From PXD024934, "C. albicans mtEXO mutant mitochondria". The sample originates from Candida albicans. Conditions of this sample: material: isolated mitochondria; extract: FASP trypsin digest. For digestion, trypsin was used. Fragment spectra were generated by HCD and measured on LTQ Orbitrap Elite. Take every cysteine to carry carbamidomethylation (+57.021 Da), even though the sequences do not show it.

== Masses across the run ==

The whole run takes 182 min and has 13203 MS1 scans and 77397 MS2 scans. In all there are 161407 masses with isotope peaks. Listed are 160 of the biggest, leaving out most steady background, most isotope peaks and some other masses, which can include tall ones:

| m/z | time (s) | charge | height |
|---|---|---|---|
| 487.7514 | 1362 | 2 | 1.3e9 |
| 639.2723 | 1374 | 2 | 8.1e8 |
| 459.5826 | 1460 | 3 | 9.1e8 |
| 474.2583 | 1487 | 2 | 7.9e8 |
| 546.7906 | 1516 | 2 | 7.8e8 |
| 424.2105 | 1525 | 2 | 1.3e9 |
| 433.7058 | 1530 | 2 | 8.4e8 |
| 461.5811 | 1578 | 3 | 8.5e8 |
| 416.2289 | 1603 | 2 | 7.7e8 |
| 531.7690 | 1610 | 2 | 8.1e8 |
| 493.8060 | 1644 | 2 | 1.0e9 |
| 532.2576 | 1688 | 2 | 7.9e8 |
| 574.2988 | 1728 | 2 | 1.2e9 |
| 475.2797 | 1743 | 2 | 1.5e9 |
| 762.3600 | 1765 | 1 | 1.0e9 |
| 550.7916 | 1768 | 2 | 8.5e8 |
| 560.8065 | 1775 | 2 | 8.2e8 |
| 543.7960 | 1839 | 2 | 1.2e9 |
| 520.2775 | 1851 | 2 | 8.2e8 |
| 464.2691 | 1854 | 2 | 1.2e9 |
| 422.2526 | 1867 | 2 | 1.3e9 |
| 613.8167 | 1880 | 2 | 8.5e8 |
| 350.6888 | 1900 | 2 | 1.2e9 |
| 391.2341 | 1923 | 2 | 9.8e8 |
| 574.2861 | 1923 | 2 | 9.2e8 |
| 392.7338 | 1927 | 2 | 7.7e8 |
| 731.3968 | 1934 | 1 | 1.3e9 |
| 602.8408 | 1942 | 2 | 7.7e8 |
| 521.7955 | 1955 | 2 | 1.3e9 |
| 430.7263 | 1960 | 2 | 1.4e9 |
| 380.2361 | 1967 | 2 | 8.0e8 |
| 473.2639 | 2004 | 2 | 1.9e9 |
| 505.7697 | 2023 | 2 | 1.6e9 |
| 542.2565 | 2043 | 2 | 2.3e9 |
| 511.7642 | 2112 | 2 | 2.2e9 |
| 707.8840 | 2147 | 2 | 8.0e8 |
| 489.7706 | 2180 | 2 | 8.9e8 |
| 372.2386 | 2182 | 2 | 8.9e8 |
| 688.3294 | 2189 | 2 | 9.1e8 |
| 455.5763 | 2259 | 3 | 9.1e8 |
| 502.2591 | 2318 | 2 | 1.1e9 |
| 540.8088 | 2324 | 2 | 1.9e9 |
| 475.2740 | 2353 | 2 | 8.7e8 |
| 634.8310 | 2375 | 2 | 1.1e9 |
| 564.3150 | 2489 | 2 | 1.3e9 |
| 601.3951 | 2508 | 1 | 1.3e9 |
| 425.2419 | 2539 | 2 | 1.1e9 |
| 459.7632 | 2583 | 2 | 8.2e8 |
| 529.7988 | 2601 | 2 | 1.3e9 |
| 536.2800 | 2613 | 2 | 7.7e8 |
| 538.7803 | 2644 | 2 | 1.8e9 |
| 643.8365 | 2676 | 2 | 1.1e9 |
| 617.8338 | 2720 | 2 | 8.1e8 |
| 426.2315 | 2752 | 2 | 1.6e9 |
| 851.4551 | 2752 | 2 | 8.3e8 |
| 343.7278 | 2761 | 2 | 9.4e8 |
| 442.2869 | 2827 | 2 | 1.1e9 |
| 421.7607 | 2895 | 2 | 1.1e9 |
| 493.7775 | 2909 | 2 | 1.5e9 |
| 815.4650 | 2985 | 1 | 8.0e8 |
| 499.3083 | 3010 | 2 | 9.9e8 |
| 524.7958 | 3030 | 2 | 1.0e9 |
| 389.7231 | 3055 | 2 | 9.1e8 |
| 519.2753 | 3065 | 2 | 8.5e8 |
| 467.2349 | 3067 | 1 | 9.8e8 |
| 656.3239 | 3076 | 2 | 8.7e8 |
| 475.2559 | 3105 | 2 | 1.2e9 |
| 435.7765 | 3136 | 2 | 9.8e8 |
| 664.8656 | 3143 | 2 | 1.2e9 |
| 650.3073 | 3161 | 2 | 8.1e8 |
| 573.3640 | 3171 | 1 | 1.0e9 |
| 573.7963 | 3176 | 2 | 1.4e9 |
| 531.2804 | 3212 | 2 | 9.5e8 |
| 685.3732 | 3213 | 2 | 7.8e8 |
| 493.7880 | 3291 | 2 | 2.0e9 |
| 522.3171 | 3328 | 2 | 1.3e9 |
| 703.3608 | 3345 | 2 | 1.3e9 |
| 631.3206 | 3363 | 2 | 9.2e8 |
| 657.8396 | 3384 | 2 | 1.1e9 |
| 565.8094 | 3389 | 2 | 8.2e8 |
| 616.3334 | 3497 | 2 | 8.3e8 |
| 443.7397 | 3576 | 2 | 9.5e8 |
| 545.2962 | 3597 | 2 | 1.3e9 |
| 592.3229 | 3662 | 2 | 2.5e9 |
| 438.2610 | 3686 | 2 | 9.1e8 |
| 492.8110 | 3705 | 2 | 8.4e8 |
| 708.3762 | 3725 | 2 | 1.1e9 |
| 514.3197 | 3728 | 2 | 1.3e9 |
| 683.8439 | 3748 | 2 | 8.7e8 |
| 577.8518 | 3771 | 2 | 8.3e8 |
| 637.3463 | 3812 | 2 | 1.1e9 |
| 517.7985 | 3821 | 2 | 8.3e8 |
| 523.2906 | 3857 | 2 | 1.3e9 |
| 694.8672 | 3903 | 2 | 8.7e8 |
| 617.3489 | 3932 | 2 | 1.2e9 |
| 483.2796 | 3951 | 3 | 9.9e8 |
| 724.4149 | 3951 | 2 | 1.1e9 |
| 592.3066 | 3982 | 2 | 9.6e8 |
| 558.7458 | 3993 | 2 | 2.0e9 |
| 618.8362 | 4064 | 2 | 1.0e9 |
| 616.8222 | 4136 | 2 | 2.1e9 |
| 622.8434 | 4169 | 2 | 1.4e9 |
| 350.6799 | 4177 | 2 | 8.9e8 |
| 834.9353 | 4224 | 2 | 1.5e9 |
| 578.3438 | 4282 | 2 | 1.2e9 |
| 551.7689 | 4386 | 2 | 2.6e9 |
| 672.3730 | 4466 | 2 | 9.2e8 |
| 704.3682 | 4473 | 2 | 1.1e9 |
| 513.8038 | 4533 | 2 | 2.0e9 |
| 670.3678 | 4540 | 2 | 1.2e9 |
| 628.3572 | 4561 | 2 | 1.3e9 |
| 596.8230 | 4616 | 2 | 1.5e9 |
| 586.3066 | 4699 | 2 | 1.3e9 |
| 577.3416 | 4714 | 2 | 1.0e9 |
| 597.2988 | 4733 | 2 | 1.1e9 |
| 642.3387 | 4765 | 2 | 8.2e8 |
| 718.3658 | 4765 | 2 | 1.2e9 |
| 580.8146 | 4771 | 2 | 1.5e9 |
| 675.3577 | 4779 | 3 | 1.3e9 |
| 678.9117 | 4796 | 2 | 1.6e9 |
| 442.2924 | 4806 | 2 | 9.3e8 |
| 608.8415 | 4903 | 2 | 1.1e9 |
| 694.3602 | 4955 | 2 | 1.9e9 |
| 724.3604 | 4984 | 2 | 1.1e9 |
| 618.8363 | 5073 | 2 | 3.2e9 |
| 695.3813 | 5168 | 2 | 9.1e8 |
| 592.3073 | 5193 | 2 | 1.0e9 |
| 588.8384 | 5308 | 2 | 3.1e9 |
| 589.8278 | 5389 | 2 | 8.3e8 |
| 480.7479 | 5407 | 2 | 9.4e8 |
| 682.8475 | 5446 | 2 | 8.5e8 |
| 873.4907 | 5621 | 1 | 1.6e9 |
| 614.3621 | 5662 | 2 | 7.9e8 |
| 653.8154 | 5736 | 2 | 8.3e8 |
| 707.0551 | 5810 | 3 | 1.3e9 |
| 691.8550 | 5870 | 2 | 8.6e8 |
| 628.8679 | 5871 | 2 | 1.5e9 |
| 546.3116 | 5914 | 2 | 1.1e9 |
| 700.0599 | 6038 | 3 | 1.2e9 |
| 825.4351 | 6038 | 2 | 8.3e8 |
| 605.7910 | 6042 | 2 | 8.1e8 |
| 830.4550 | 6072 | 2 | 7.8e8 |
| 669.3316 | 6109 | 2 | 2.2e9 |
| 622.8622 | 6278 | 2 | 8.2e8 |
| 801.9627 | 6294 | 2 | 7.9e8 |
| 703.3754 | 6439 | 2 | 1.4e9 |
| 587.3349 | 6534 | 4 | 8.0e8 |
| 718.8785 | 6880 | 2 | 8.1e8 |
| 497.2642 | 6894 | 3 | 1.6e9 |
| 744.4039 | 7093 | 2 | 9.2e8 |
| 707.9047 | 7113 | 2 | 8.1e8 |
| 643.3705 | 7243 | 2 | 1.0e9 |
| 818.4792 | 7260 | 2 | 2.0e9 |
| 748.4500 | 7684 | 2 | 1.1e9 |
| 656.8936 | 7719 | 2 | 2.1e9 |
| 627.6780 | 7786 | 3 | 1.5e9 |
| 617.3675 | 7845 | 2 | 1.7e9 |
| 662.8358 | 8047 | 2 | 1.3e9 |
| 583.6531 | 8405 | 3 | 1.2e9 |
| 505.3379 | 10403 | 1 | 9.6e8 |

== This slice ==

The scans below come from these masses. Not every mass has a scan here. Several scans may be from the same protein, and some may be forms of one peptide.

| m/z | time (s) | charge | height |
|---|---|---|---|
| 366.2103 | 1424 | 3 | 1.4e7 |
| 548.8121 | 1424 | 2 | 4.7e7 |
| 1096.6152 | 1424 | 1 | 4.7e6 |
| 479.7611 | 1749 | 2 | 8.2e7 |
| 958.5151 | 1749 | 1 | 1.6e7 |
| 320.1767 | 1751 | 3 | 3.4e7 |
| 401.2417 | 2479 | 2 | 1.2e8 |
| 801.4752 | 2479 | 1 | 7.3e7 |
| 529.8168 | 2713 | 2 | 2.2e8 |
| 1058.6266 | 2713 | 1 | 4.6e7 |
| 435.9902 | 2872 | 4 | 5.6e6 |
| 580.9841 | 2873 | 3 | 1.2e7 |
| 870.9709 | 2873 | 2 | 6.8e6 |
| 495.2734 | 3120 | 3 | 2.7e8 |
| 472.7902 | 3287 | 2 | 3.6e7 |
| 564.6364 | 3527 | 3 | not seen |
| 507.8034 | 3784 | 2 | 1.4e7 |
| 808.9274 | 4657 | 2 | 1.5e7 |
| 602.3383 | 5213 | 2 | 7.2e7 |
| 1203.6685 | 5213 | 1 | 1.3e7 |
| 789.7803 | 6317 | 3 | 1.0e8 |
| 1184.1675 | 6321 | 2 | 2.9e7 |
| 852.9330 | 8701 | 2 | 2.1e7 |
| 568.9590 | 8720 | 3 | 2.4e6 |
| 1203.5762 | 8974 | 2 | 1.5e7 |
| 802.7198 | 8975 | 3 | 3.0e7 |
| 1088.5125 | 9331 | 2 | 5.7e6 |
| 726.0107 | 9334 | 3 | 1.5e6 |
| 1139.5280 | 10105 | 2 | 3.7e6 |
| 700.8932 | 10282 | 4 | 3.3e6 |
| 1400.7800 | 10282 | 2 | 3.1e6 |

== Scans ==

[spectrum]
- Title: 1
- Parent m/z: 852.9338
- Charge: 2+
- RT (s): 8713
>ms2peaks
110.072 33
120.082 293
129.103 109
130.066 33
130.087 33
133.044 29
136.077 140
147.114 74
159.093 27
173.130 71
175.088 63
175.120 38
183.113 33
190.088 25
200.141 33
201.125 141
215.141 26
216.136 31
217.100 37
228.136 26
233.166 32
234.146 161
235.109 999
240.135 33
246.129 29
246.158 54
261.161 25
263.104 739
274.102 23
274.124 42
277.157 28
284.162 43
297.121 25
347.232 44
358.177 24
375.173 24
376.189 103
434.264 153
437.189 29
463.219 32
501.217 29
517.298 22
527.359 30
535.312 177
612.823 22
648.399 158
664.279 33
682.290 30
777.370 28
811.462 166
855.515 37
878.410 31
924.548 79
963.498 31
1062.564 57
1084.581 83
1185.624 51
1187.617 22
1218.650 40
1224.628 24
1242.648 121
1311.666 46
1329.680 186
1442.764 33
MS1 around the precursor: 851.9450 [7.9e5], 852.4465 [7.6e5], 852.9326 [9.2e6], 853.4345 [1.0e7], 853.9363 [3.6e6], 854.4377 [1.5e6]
Assigned peaks: 147.114 y(1) +K | 234.146 y(2) +S | 347.232 y(3) +L | 434.264 y(4) +S | 535.312 y(5) +T | 648.399 y(6) +L | 811.462 y(7) +Y | 924.548 y(8) +L | 1084.581 y(9) +C | 1185.624 y(10) +T | 1242.648 y(11) +G | 1329.680 y(12) +S | 1442.764 y(13) +L | 263.104 b(2) +DF | 376.189 b(3) +L | 463.219 b(4) +S | 129.103 y(1)-H2O | 130.087 y(1)-NH3 | 216.136 y(2)-H2O | 517.298 y(5)-H2O | 1224.628 y(11)-H2O | 612.823 y(11)-H2O^2+ | 1311.666 y(12)-H2O | 358.177 b(3)-H2O | 235.109 a(2) | 173.130 internal-LS-CO | 183.113 internal-LS-H2O | 201.125 internal-LS | 215.141 internal-LT | 233.166 internal-FL-CO | 246.129 internal-CL-CO | 261.161 internal-FL | 274.124 internal-CL | 277.157 internal-LY | 375.173 internal-TCL | 437.189 internal-CLY | 120.082 immonium F | 133.044 immonium C(cam) | 136.077 immonium Y
Likeliest peptide: DFLSGTCLYLTSLSK, 0.99
Source protein: Mannose-1-phosphate guanyltransferase (MPG1, O93827)

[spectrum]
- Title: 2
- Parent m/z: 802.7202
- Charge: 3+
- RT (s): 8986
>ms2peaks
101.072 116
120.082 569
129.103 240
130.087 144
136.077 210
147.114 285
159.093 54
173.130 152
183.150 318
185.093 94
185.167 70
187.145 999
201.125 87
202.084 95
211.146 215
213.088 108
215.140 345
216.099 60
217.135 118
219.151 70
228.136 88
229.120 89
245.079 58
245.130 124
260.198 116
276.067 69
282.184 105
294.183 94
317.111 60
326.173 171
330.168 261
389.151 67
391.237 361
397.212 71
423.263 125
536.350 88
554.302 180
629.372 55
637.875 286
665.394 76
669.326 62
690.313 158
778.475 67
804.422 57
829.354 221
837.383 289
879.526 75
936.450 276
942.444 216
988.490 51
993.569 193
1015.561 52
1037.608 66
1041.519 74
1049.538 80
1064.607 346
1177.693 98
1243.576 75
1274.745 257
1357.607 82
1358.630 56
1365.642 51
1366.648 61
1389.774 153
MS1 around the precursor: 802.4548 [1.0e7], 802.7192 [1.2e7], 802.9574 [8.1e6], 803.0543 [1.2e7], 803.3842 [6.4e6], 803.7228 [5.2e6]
Assigned peaks: 147.114 y(1) +K | 294.183 y(2) +F | 391.237 y(3) +P | 554.302 y(4) +Y | 669.326 y(5) +D | 829.354 y(6) +C | 942.444 y(7) +I | 1041.519 y(8) +V | 1243.576 y(10) +SD | 1357.607 y(11) +N | 690.313 b(6) | 837.383 b(7) +F | 936.450 b(8) +V | 1049.538 b(9) +L | 1365.642 b(12) +NSD | 129.103 y(1)-H2O | 130.087 y(1)-NH3 | 317.111 internal-NSD | 389.151 internal-ICD | 120.082 immonium F | 136.077 immonium Y | 1366.648 b(12) M+1
Likeliest peptide: KDDSPFFVLNSDVICDYPFK, 0.99
Source protein: Mannose-1-phosphate guanyltransferase (MPG1, O93827)
Another precursor seems to contribute: TLDPLANTLELYIK (2+), giving 215.140 b(2) | 260.198 y(2) | 330.168 b(3) | 423.263 y(3) | 536.350 y(4) | 665.394 y(5) | 778.475 y(6) | 879.526 y(7) | 993.569 y(8) | 1064.607 y(9) | 1177.693 y(10) | 1274.745 y(11) | 1389.774 y(12)

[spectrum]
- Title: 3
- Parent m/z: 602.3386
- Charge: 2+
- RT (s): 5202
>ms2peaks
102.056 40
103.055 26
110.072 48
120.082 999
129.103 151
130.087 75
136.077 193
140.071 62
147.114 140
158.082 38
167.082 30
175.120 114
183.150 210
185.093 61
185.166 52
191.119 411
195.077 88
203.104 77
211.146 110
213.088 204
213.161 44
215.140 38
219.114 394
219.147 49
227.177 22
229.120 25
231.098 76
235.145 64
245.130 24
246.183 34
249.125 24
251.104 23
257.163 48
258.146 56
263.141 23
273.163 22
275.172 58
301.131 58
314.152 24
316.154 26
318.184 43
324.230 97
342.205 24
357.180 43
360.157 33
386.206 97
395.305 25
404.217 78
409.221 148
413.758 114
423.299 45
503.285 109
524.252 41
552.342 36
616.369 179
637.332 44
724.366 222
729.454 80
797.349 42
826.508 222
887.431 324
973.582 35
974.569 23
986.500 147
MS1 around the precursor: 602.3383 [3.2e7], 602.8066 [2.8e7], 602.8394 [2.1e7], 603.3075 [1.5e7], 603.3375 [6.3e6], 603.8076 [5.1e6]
Assigned peaks: 147.114 y(1) +K | 275.172 y(2) +Q | 404.217 y(3) +E | 503.285 y(4) +V | 616.369 y(5) +L | 729.454 y(6) +I | 826.508 y(7) +P | 413.758 y(7)^2+ | 973.582 y(8) +F | 231.098 b(2) +ET | 129.103 y(1)-H2O | 130.087 y(1)-NH3 | 257.163 y(2)-H2O | 258.146 y(2)-NH3 | 386.206 y(3)-H2O | 213.088 b(2)-H2O | 360.157 b(3)-H2O | 102.056 a(1) | 203.104 a(2) | 183.150 internal-PI-CO | 185.166 internal-LV-CO | 211.146 internal-PI | 213.161 internal-LV | 227.177 internal-IL | 229.120 internal-VE | 245.130 internal-FP | 249.125 internal-TF | 324.230 internal-PIL | 342.205 internal-LVE | 357.180 internal-VEQ | 423.299 internal-PILV | 552.342 internal-PILVE | 120.082 immonium F
Likeliest peptide: ETFPILVEQK, 0.99
Source protein: Mannose-1-phosphate guanyltransferase (MPG1, O93827)

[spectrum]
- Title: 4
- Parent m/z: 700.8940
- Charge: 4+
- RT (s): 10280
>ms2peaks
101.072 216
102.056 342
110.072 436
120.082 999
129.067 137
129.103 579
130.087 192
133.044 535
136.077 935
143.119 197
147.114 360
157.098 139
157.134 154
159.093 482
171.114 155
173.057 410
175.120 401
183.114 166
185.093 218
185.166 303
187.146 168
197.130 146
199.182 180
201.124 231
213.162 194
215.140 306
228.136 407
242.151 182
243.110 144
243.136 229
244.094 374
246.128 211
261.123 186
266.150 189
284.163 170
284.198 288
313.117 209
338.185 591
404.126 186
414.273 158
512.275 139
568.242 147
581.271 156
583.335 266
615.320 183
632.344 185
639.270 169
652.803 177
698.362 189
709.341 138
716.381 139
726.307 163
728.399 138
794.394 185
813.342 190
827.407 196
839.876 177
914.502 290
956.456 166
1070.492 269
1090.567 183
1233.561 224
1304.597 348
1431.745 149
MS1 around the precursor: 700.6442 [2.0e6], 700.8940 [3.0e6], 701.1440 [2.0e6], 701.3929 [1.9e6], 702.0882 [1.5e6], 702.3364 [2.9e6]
Assigned peaks: 147.114 y(1) +K | 1090.567 y(9) | 1431.745 y(12) +DLI | 716.381 y(12)^2+ | 914.502 y(16)^2+ | 228.136 b(2) +IN | 632.344 b(6) | 129.103 y(1)-H2O | 130.087 y(1)-NH3 | 338.185 b(4)-H2O | 615.320 b(6)-NH3 | 728.399 b(7)-NH3 | 242.151 internal-AGL | 243.110 internal-NAG | 266.150 internal-PSV-H2O | 284.163 internal-PSV | 512.275 internal-PSVID | 102.056 immonium E | 136.077 immonium Y
Likeliest peptide: INAGLYILNPSVIDLIEMRPTSIEK picked at isotope +1, 0.90
Source protein: Mannose-1-phosphate guanyltransferase (MPG1, O93827)

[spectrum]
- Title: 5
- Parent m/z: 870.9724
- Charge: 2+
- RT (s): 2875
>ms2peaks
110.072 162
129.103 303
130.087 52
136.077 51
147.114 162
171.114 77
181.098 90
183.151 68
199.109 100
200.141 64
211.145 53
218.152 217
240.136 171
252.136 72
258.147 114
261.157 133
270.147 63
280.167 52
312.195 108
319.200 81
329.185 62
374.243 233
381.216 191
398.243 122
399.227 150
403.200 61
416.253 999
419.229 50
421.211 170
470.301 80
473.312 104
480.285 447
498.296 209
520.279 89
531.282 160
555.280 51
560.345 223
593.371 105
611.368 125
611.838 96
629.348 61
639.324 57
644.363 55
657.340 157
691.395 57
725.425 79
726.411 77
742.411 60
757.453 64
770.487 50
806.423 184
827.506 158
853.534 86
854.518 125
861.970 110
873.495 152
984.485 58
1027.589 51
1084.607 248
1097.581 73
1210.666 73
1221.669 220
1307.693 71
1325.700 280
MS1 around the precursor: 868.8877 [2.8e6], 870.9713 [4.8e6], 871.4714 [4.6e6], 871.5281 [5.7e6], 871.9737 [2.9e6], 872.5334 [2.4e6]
Assigned peaks: 147.114 y(1) +K | 218.152 y(2) +A | 319.200 y(3) +T | 416.253 y(4) +P | 531.282 y(5) +D | 644.363 y(6) +I | 757.453 y(7) +L | 1027.589 y(10) +GNV | 1084.607 y(11) +G | 1221.669 y(12) +H | 742.411 y(14)^2+ +YV | 258.147 b(2) +EK | 421.211 b(3) +Y | 520.279 b(4) +V | 657.340 b(5) +H | 1097.581 b(10) | 1210.666 b(11) +I | 1325.700 b(12) +D | 129.103 y(1)-H2O | 130.087 y(1)-NH3 | 200.141 y(2)-H2O | 398.243 y(4)-H2O | 399.227 y(4)-NH3 | 240.136 b(2)-H2O | 403.200 b(3)-H2O | 639.324 b(5)-H2O | 1307.693 b(12)-H2O | 629.348 a(5) | 861.970 p-H2O^2+ | 171.114 internal-PT-CO | 181.098 internal-PT-H2O | 199.109 internal-PT | 252.136 internal-PTA-H2O | 270.147 internal-PTA | 110.072 immonium H | 136.077 immonium Y
Likeliest peptide: EKYVHGGNVLIDPTAK, 0.99
Source protein: Mannose-1-phosphate guanyltransferase (MPG1, O93827)

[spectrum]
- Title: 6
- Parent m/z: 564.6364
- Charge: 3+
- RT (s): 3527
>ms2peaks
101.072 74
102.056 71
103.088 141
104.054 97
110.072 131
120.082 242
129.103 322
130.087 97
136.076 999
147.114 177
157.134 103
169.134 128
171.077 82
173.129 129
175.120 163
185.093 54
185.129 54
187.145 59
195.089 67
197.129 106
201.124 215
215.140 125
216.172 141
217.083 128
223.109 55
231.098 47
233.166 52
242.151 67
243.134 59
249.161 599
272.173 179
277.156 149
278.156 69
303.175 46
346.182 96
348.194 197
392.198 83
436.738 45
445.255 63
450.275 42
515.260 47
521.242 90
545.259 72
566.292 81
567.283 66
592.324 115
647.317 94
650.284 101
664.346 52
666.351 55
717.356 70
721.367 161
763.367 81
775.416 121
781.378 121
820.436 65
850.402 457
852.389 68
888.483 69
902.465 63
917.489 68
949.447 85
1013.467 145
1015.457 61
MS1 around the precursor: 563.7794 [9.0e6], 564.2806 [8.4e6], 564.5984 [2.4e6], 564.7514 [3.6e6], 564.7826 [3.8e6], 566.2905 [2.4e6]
Assigned peaks: 175.120 y(1) +R | 346.182 y(3) +GN | 445.255 y(4) +V | 592.324 y(5) +F | 721.367 y(6) +E | 820.436 y(7) +V | 917.489 y(8) +P | 647.317 b(5) | 775.416 b(6) +K | 436.738 b(7)^2+ +P | 102.056 immonium E | 120.082 immonium F
Likeliest peptide: DRFVEKPVEFVGNR, 0.99
Source protein: Mannose-1-phosphate guanyltransferase (MPG1, O93827)

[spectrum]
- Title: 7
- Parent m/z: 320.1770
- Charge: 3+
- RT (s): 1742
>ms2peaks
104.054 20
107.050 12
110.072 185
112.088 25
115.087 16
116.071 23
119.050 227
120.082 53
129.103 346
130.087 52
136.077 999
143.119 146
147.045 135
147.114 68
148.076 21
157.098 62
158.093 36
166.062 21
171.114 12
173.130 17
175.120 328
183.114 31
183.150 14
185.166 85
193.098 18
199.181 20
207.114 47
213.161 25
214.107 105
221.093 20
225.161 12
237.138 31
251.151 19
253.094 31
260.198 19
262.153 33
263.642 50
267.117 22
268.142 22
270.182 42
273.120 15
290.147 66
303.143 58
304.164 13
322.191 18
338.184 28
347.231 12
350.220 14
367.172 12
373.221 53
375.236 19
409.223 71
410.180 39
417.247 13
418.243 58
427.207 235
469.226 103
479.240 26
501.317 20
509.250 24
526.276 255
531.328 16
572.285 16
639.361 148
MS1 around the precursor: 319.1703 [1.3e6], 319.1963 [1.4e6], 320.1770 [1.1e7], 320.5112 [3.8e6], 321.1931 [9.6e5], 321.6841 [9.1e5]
Assigned peaks: 175.120 y(1) +R | 290.147 y(2) +D | 427.207 y(3) +H | 214.107 y(3)^2+ | 526.276 y(4) +V | 263.642 y(4)^2+ | 639.361 y(5) +I | 221.093 b(2) +YG | 158.093 y(1)-NH3 | 273.120 y(2)-NH3 | 410.180 y(3)-NH3 | 509.250 y(4)-NH3 | 193.098 a(2) | 129.103 internal-GV-CO | 157.098 internal-GV | 185.166 internal-VI-CO | 213.161 internal-VI | 237.138 internal-VH | 253.094 internal-HD | 270.182 internal-GVI | 350.220 internal-IVH | 110.072 immonium H | 112.088 immonium R-NH3 | 136.077 immonium Y
Likeliest peptide: YGVIVHDR, 0.99
Source protein: Mannose-1-phosphate guanyltransferase (MPG1, O93827)

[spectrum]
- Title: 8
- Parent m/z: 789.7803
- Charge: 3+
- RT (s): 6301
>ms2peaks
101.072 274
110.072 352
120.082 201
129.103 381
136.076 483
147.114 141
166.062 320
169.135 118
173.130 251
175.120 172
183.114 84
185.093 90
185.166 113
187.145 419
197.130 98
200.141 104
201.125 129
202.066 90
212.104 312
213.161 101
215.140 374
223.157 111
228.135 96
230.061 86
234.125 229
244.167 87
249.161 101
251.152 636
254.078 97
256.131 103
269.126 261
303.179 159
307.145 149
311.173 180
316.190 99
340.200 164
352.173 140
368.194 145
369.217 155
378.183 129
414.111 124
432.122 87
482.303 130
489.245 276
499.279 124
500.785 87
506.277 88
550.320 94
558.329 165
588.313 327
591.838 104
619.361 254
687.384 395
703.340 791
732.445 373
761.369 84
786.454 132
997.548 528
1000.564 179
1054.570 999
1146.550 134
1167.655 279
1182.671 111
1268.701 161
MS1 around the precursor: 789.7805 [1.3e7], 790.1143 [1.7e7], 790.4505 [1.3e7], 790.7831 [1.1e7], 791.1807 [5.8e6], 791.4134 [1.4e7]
Assigned peaks: 175.120 y(1) +R | 303.179 y(3) +GA | 489.245 y(5) +GE | 588.313 y(6) +V | 687.384 y(7) +V | 786.454 y(8) +V | 997.548 y(10) +PN | 499.279 y(10)^2+ | 1054.570 y(11) +G | 1167.655 y(12) +I | 1268.701 y(13) +T | 251.152 b(2) +IH | 506.277 b(5) +PSA | 619.361 b(6) +L | 732.445 b(7) +I | 1000.564 b(10) +GPN | 500.785 b(10)^2+ | 550.320 b(11)^2+ +V | 1182.671 b(12)-H2O | 591.838 b(12)-H2O^2+ | 223.157 a(2) | 173.130 internal-VT-CO | 183.114 internal-VT-H2O | 185.093 internal-PS | 187.145 internal-TI-CO | 197.130 internal-TI-H2O | 201.125 internal-VT | 212.104 internal-PN | 215.140 internal-TI | 256.131 internal-PSA | 269.126 internal-GPN | 311.173 internal-PNV | 368.194 internal-GPNV | 369.217 internal-PSAL | 482.303 internal-PSALI | 110.072 immonium H
Likeliest peptide: IHPSALIGPNVTIGPNVVVGEGAR, 0.99
Source protein: Mannose-1-phosphate guanyltransferase (MPG1, O93827)

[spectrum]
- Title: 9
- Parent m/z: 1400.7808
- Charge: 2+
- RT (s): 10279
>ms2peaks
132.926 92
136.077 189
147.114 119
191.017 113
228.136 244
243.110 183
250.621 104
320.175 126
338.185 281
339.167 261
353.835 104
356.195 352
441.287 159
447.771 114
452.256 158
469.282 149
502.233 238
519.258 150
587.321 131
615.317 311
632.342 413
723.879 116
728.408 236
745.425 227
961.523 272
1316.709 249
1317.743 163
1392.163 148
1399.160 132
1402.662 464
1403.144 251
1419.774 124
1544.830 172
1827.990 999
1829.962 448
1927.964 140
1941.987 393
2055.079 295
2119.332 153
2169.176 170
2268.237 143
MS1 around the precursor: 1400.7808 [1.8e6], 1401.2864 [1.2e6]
Assigned peaks: 147.114 y(1) +K | 961.523 y(8) | 1316.709 y(11) +LIE | 1544.830 y(13) +ID | 1827.990 y(16) +PSV | 2055.079 y(18) +LN | 228.136 b(2) +IN | 356.195 b(4) +AG | 469.282 b(5) +L | 632.342 b(6) +Y | 745.425 b(7) +I | 338.185 b(4)-H2O | 339.167 b(4)-NH3 | 452.256 b(5)-NH3 | 615.317 b(6)-NH3 | 728.408 b(7)-NH3 | 441.287 a(5) | 243.110 internal-NAG | 136.077 immonium Y
Likeliest peptide: INAGLYILNPSVIDLIEMRPTSIEK picked at isotope +1, 0.85
Source protein: Mannose-1-phosphate guanyltransferase (MPG1, O93827)

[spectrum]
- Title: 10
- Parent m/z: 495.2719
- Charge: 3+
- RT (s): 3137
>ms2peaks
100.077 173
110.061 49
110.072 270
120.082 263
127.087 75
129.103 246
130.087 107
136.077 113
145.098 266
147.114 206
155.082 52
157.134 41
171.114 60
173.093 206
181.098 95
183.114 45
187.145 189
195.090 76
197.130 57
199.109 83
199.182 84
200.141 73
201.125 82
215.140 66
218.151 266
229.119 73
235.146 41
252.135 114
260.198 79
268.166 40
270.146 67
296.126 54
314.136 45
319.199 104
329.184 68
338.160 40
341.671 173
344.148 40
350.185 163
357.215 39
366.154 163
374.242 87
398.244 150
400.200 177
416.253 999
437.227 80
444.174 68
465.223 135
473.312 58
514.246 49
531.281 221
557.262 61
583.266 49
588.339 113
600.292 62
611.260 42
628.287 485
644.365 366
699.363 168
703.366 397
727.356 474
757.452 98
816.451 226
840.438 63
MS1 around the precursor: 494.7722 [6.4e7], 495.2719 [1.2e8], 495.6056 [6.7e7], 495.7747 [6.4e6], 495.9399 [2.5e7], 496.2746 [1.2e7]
Against scan 5, the neutral mass is about 257.14 Da lighter. The peaks in common include scan 5's y(1), y(2), y(3), y(4), y(5), y(6) and y(7). Moved by the same mass: scan 5's b(5) to 400.200 (b(3) here), b(10) to 840.438 (b(8) here).
Assigned peaks: 147.114 y(1) +K | 218.151 y(2) +A | 319.199 y(3) +T | 416.253 y(4) +P | 531.281 y(5) +D | 644.365 y(6) +I | 757.452 y(7) +L | 400.200 b(3) +YVH | 514.246 b(5) +GG | 628.287 b(6) +N | 727.356 b(7) +V | 840.438 b(8) +L | 129.103 y(1)-H2O | 130.087 y(1)-NH3 | 200.141 y(2)-H2O | 201.125 y(2)-NH3 | 398.244 y(4)-H2O | 611.260 b(6)-NH3 | 235.146 a(2) | 600.292 a(6) | 699.363 a(7) | 171.114 internal-PT-CO | 181.098 internal-PT-H2O | 195.090 internal-HG | 199.109 internal-PT | 229.119 internal-ID | 252.135 internal-PTA-H2O | 270.146 internal-PTA | 296.126 internal-DPT-H2O | 314.136 internal-DPT | 366.154 internal-HGGN | 110.072 immonium H | 136.077 immonium Y
Likeliest peptide: YVHGGNVLIDPTAK, 0.99
Source protein: Mannose-1-phosphate guanyltransferase (MPG1, O93827)
Another precursor seems to contribute: ATLDDVNIK (2+), giving 173.093 b(2) | 260.198 y(2) | 374.242 y(3) | 473.312 y(4) | 588.339 y(5) | 703.366 y(6) | 816.451 y(7)

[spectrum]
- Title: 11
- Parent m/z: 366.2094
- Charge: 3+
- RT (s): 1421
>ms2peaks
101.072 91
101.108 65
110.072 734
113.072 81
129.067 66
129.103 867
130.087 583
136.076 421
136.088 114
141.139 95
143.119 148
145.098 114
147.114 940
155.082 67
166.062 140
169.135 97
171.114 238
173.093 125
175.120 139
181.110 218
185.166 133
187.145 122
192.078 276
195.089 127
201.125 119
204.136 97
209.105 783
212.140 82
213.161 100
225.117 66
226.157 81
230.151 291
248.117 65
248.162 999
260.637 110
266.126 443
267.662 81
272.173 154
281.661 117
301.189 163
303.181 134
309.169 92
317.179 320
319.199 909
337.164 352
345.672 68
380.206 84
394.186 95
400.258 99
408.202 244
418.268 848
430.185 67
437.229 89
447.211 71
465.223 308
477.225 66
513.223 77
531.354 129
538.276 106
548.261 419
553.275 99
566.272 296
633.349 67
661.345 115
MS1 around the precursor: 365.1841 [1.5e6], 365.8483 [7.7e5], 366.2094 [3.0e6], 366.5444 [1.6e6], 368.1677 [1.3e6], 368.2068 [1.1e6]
Assigned peaks: 147.114 y(1) +K | 248.162 y(2) +T | 319.199 y(3) +A | 418.268 y(4) +V | 531.354 y(5) +I | 209.105 b(2) +AH | 266.126 b(3) +G | 337.164 b(4) +A | 408.202 b(5) +A | 465.223 b(6) +G | 566.272 b(7) +T | 129.103 y(1)-H2O | 130.087 y(1)-NH3 | 230.151 y(2)-H2O | 301.189 y(3)-H2O | 400.258 y(4)-H2O | 201.125 y(4)-NH3^2+ | 248.117 b(3)-H2O | 447.211 b(6)-H2O | 548.261 b(7)-H2O | 661.345 b(8)-H2O | 181.110 a(2) | 309.169 a(4) | 380.206 a(5) | 437.229 a(6) | 538.276 a(7) | 101.072 internal-GA-CO | 129.067 internal-GA | 143.119 internal-VA-CO | 145.098 internal-AT-CO | 155.082 internal-AT-H2O | 171.114 internal-VA | 173.093 internal-AT | 185.166 internal-IV-CO | 195.089 internal-HG | 213.161 internal-IV | 101.108 immonium K | 110.072 immonium H
Likeliest peptide: AHGAAGTIVATK, 0.99
Source protein: Mannose-1-phosphate guanyltransferase (MPG1, O93827)

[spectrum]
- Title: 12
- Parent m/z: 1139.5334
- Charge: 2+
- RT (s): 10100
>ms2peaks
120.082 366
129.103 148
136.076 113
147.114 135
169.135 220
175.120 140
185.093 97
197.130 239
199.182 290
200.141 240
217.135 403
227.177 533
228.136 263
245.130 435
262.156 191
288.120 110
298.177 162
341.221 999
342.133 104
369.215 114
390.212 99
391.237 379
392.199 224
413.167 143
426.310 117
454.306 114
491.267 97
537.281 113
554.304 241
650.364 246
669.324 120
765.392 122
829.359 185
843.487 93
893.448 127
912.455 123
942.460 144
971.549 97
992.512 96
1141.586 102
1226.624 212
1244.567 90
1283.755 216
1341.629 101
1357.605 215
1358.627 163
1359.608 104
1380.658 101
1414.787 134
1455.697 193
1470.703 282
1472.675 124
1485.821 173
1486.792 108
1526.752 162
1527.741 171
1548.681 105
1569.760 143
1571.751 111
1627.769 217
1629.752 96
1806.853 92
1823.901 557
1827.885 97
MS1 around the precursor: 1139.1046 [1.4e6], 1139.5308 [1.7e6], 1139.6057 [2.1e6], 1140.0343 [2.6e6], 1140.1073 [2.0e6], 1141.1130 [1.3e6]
Against scan 2, the neutral mass is about 128.09 Da lighter. Shared peaks include scan 2's y(1), y(3), y(4), y(5), y(6), y(7) and y(11).
Assigned peaks: 147.114 y(1) +K | 391.237 y(3) +PF | 554.304 y(4) +Y | 669.324 y(5) +D | 829.359 y(6) +C | 942.460 y(7) +I | 1357.605 y(11) | 1470.703 y(12) +L | 1569.760 y(13) +V | 129.103 y(1)-H2O | 537.281 y(4)-NH3 | 120.082 immonium F | 136.076 immonium Y
Likeliest peptide: DDSPFFVLNSDVICDYPFK, 0.90
Source protein: Mannose-1-phosphate guanyltransferase (MPG1, O93827)

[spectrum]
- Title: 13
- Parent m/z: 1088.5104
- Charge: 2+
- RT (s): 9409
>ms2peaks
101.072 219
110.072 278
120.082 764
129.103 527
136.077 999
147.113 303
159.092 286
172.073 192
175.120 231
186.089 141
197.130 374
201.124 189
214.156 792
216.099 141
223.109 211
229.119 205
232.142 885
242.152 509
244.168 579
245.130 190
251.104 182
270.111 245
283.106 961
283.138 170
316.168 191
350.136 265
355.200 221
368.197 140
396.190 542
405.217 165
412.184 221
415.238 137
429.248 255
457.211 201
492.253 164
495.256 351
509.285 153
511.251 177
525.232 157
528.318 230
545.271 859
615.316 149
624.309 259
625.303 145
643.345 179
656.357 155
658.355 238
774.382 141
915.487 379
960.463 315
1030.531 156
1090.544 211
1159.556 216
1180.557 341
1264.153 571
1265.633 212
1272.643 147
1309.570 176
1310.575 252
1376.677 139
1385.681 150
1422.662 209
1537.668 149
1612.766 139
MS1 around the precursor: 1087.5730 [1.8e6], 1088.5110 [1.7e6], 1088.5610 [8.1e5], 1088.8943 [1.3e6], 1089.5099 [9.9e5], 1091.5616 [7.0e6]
Assigned peaks: 147.113 y(1) +K | 244.168 y(2) +P | 429.248 y(4) +GQ | 528.318 y(5) +V | 643.345 y(6) +D | 774.382 y(7) +M | 960.463 y(8) +W | 1180.557 y(10) +GY | 1422.662 y(12) +LE | 242.152 b(2) +QL | 405.217 b(3) +Y | 492.253 b(4) +S | 129.103 y(1)-H2O | 355.200 y(3)-NH3 | 101.072 a(1) | 214.156 a(2) | 350.136 internal-SFD | 120.082 immonium F | 136.077 immonium Y | 159.092 immonium W
Likeliest peptide: QLYSFDLEGYWMDVGQPK, 0.99
Source protein: Mannose-1-phosphate guanyltransferase (MPG1, O93827)

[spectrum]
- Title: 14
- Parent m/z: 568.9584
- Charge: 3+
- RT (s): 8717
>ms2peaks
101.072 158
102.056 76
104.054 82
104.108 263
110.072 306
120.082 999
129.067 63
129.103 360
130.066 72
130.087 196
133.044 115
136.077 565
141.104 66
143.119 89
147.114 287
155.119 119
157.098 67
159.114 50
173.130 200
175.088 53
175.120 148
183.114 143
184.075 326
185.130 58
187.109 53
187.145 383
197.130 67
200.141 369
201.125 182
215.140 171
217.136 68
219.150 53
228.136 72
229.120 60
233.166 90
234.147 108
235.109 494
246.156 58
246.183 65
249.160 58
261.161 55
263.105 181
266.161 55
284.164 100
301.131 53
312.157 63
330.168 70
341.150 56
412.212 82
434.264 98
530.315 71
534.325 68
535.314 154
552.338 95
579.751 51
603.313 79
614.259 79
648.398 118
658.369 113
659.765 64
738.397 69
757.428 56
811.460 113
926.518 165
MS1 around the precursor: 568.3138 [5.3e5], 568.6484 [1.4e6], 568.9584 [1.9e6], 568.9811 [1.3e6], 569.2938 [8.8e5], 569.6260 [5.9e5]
Same neutral mass as scan 1, at another charge and at about the same time. Recurring here: scan 1's b(2), y(1), y(2), y(4), y(5), y(6) and y(7).
Assigned peaks: 147.114 y(1) +K | 234.147 y(2) +S | 434.264 y(4) +SL | 535.314 y(5) +T | 648.398 y(6) +L | 811.460 y(7) +Y | 263.105 b(2) +DF | 129.103 y(1)-H2O | 130.087 y(1)-NH3 | 235.109 a(2) | 120.082 immonium F | 133.044 immonium C(cam) | 136.077 immonium Y
Likeliest peptide: DFLSGTCLYLTSLSK, 0.99
Source protein: Mannose-1-phosphate guanyltransferase (MPG1, O93827)

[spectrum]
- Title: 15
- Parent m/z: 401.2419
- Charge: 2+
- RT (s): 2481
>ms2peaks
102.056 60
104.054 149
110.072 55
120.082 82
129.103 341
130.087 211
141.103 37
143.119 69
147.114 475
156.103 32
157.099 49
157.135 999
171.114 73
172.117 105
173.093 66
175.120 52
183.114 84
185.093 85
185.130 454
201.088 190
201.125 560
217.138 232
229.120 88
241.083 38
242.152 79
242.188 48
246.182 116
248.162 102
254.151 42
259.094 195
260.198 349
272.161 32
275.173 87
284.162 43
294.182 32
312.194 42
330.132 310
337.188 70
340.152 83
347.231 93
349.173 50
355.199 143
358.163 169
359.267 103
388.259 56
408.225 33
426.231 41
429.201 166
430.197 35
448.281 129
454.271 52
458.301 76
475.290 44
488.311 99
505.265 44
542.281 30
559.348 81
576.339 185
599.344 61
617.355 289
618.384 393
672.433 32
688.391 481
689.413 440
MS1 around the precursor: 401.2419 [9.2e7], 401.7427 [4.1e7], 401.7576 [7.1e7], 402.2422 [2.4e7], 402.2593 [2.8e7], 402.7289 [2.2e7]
Assigned peaks: 147.114 y(1) +K | 260.198 y(2) +L | 359.267 y(3) +V | 488.311 y(4) +E | 617.355 y(5) +E | 688.391 y(6) +A | 185.130 b(2) +LA | 542.281 b(5) +EEV | 129.103 y(1)-H2O | 130.087 y(1)-NH3 | 242.188 y(2)-H2O | 599.344 y(5)-H2O | 157.135 a(2) | 330.132 internal-AEE | 340.152 internal-EEV-H2O | 358.163 internal-EEV | 429.201 internal-AEEV | 102.056 immonium E
Likeliest peptide: LAEEVLK, 0.98
Source protein: Mannose-1-phosphate guanyltransferase (MPG1, O93827)
Another precursor seems to contribute: LAGITTVK (2+), giving 242.152 b(3) | 246.182 y(2) | 347.231 y(3) | 448.281 y(4) | 618.384 y(6)

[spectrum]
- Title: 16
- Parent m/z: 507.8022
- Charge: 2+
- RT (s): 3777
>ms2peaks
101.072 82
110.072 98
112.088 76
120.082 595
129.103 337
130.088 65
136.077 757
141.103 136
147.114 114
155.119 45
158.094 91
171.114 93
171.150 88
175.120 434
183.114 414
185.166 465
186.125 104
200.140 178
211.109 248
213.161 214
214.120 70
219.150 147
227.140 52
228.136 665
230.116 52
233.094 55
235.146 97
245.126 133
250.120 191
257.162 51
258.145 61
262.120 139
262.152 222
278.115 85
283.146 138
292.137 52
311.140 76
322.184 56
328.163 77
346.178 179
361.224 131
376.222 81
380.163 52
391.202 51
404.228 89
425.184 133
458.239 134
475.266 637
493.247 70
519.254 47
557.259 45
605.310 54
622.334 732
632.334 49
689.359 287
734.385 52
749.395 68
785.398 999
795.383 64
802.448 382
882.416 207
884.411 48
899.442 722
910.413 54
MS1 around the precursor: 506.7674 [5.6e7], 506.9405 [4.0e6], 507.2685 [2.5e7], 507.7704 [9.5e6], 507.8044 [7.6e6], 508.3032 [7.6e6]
Assigned peaks: 175.120 y(1) +R | 404.228 y(3) +QT | 519.254 y(4) +D | 632.334 y(5) +L | 689.359 y(6) +G | 802.448 y(7) +I | 213.161 b(2) +IV | 158.094 y(1)-NH3 | 185.166 a(2) | 101.072 immonium Q | 112.088 immonium R-NH3
Likeliest peptide: IVIGLDQTR, 0.99
Source protein: Uncharacterized protein (TCA17, A0A1D8PMJ9)
Another precursor seems to contribute: INYFNVSR (2+), giving 228.136 b(2) | 262.152 y(2) | 361.224 y(3) | 391.202 b(3) | 475.266 y(4) | 622.334 y(5) | 785.398 y(6) | 899.442 y(7)

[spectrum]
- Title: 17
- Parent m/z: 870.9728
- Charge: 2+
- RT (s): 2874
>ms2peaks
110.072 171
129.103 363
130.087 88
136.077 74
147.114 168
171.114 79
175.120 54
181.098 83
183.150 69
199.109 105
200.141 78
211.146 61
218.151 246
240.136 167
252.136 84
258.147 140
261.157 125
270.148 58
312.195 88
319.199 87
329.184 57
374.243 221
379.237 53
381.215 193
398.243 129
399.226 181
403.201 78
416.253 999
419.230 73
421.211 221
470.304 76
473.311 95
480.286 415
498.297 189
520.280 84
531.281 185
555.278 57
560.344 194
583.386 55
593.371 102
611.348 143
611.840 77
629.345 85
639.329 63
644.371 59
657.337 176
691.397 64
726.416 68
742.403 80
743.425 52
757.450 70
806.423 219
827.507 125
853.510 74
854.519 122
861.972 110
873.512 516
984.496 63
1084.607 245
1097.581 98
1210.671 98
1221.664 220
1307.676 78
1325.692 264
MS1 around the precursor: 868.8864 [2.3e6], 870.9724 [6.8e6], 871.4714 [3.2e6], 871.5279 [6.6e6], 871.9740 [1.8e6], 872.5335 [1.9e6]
The same precursor as scan 5 and at about the same time. The peaks in common include that scan's y(3), y(4), y(5), y(6), y(7), y(11), y(12) and y(14)^2+.
Assigned peaks: 147.114 y(1) +K | 218.151 y(2) +A | 319.199 y(3) +T | 416.253 y(4) +P | 531.281 y(5) +D | 644.371 y(6) +I | 757.450 y(7) +L | 1084.607 y(11) | 1221.664 y(12) +H | 742.403 y(14)^2+ +YV | 258.147 b(2) +EK | 421.211 b(3) +Y | 520.280 b(4) +V | 657.337 b(5) +H | 984.496 b(9) | 1097.581 b(10) +L | 1210.671 b(11) +I | 1325.692 b(12) +D | 129.103 y(1)-H2O | 130.087 y(1)-NH3 | 200.141 y(2)-H2O | 398.243 y(4)-H2O | 399.226 y(4)-NH3 | 240.136 b(2)-H2O | 403.201 b(3)-H2O | 639.329 b(5)-H2O | 1307.676 b(12)-H2O | 629.345 a(5) | 861.972 p-H2O^2+ | 171.114 internal-PT-CO | 181.098 internal-PT-H2O | 199.109 internal-PT | 252.136 internal-PTA-H2O | 270.148 internal-PTA | 110.072 immonium H | 136.077 immonium Y
Likeliest peptide: EKYVHGGNVLIDPTAK, 0.99
Source protein: Mannose-1-phosphate guanyltransferase (MPG1, O93827)

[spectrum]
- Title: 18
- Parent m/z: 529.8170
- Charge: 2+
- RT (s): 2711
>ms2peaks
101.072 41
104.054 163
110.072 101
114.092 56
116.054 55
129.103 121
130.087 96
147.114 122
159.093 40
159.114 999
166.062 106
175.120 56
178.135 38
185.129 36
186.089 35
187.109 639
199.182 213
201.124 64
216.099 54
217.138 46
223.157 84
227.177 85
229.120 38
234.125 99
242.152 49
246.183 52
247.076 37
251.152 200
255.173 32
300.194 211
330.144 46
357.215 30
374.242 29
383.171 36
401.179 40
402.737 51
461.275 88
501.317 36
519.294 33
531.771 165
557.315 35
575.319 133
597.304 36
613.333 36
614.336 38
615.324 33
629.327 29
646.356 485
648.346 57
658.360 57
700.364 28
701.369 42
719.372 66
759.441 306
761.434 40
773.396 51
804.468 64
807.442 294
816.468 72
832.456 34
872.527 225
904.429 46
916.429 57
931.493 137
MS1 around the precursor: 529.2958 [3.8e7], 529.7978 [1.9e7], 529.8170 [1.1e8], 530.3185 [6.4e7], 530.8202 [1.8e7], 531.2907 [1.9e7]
Assigned peaks: 147.114 y(1) +K | 246.183 y(2) +V | 374.242 y(3) +Q | 461.275 y(4) +S | 575.319 y(5) +N | 646.356 y(6) +A | 759.441 y(7) +L | 872.527 y(8) +L | 187.109 b(2) +SV | 300.194 b(3) +L | 129.103 y(1)-H2O | 130.087 y(1)-NH3 | 357.215 y(3)-NH3 | 629.327 y(6)-NH3 | 159.114 a(2) | 185.129 internal-LA | 186.089 internal-AN | 199.182 internal-LL-CO | 216.099 internal-SQ | 227.177 internal-LL | 330.144 internal-NSQ | 401.179 internal-ANSQ | 101.072 immonium Q
Likeliest peptide: SVLLANSQVK, 0.99
Source protein: Mannose-1-phosphate guanyltransferase (MPG1, O93827)

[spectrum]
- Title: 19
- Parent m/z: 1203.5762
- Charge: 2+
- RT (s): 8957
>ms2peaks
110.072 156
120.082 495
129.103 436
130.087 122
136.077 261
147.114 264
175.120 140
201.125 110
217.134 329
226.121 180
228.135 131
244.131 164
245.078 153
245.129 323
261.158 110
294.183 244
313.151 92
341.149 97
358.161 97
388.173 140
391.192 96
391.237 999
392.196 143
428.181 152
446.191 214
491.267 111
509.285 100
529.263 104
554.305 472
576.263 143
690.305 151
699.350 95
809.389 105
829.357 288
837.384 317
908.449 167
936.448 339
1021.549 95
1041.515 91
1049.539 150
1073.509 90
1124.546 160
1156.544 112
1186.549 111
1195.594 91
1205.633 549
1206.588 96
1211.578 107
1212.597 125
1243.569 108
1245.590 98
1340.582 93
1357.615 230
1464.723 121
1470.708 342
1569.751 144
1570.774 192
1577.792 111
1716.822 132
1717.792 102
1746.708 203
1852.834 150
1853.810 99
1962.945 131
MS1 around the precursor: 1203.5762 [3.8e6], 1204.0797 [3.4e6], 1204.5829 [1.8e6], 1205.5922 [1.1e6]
Same neutral mass as scan 2, at another charge and at about the same time. Shared peaks include that scan's y(1), y(2), y(3), y(4), y(6), y(8), y(10) and y(11).
Assigned peaks: 147.114 y(1) +K | 294.183 y(2) +F | 391.237 y(3) +P | 554.305 y(4) +Y | 829.357 y(6) +CD | 1041.515 y(8) +VI | 1156.544 y(9) +D | 1243.569 y(10) +S | 1357.615 y(11) +N | 1470.708 y(12) +L | 1569.751 y(13) +V | 1716.822 y(14) +F | 244.131 b(2) +KD | 446.191 b(4) +DS | 690.305 b(6) +PF | 837.384 b(7) +F | 936.448 b(8) +V | 1049.539 b(9) +L | 1464.723 b(13) | 1577.792 b(14) +I | 1852.834 b(16) +CD | 129.103 y(1)-H2O | 130.087 y(1)-NH3 | 1340.582 y(11)-NH3 | 1073.509 y(18)-NH3^2+ | 226.121 b(2)-H2O | 341.149 b(3)-H2O | 428.181 b(4)-H2O | 809.389 a(7) | 217.134 internal-PF-CO | 228.135 internal-LN | 245.129 internal-PF | 392.196 internal-PFF | 491.267 internal-PFFV | 120.082 immonium F | 136.077 immonium Y
Likeliest peptide: KDDSPFFVLNSDVICDYPFK, 0.99
Source protein: Mannose-1-phosphate guanyltransferase (MPG1, O93827)

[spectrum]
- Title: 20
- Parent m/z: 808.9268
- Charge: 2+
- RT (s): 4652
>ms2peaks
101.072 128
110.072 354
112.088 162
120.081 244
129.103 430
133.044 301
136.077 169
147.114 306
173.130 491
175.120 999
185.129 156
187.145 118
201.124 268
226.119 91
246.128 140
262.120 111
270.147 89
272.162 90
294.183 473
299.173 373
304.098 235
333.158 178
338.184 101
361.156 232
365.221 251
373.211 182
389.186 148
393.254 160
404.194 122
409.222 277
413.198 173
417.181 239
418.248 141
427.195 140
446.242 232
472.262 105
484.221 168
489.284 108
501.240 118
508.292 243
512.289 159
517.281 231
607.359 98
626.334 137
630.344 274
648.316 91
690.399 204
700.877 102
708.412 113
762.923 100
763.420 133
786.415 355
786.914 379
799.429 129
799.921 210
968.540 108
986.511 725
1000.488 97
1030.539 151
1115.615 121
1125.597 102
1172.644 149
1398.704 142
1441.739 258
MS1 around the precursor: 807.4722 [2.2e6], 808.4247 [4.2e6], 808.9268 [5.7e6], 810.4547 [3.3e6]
Assigned peaks: no assignments
Likeliest peptide: no confident match

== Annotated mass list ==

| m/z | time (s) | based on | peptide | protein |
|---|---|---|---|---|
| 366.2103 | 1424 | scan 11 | AHGAAGTIVATK | MPG1 |
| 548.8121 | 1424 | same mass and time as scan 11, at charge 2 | AHGAAGTIVATK | MPG1 |
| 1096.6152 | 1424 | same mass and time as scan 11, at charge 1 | AHGAAGTIVATK | MPG1 |
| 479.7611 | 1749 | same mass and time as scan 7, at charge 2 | YGVIVHDR | MPG1 |
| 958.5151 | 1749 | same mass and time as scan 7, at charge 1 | YGVIVHDR | MPG1 |
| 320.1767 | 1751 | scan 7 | YGVIVHDR | MPG1 |
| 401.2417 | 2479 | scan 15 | LAEEVLK | MPG1 |
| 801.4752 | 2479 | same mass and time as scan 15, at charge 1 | LAEEVLK | MPG1 |
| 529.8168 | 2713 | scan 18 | SVLLANSQVK | MPG1 |
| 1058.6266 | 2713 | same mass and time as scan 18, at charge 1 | SVLLANSQVK | MPG1 |
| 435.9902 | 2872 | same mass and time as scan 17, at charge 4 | EKYVHGGNVLIDPTAK | MPG1 |
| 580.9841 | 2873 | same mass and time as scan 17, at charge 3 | EKYVHGGNVLIDPTAK | MPG1 |
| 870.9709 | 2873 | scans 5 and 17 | EKYVHGGNVLIDPTAK | MPG1 |
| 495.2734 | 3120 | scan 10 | YVHGGNVLIDPTAK | MPG1 |
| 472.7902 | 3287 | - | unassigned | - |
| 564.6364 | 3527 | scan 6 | DRFVEKPVEFVGNR | MPG1 |
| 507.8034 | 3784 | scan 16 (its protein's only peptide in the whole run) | IVIGLDQTR | TCA17 (rests on one peptide) |
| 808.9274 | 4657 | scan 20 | unassigned | - |
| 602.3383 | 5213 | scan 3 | ETFPILVEQK | MPG1 |
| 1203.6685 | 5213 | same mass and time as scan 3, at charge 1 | ETFPILVEQK | MPG1 |
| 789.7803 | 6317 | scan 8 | IHPSALIGPNVTIGPNVVVGEGAR | MPG1 |
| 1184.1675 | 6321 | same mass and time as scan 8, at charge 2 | IHPSALIGPNVTIGPNVVVGEGAR | MPG1 |
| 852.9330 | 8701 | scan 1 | DFLSGTCLYLTSLSK | MPG1 |
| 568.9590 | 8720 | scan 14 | DFLSGTCLYLTSLSK | MPG1 |
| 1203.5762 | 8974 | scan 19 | KDDSPFFVLNSDVICDYPFK | MPG1 |
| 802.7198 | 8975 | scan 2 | KDDSPFFVLNSDVICDYPFK | MPG1 |
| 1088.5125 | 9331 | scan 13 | QLYSFDLEGYWMDVGQPK | MPG1 |
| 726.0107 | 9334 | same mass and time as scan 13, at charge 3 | QLYSFDLEGYWMDVGQPK | MPG1 |
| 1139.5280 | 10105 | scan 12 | DDSPFFVLNSDVICDYPFK | MPG1 |
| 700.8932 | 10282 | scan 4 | INAGLYILNPSVIDLIEMRPTSIEK picked at isotope +1 | MPG1 |
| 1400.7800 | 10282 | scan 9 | INAGLYILNPSVIDLIEMRPTSIEK picked at isotope +1 | MPG1 |

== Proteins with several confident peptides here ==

- Scans 1, 2, 3, 4, 5, 6, 7, 8, 9, 10, 11, 12, 13, 14, 15, 17, 18 and 19: 14 peptides of Mannose-1-phosphate guanyltransferase (MPG1, O93827). These scans cover residues 92-118, 126-137, 144-151, 158-239, 248-287 and 291-300 of its 362 residues.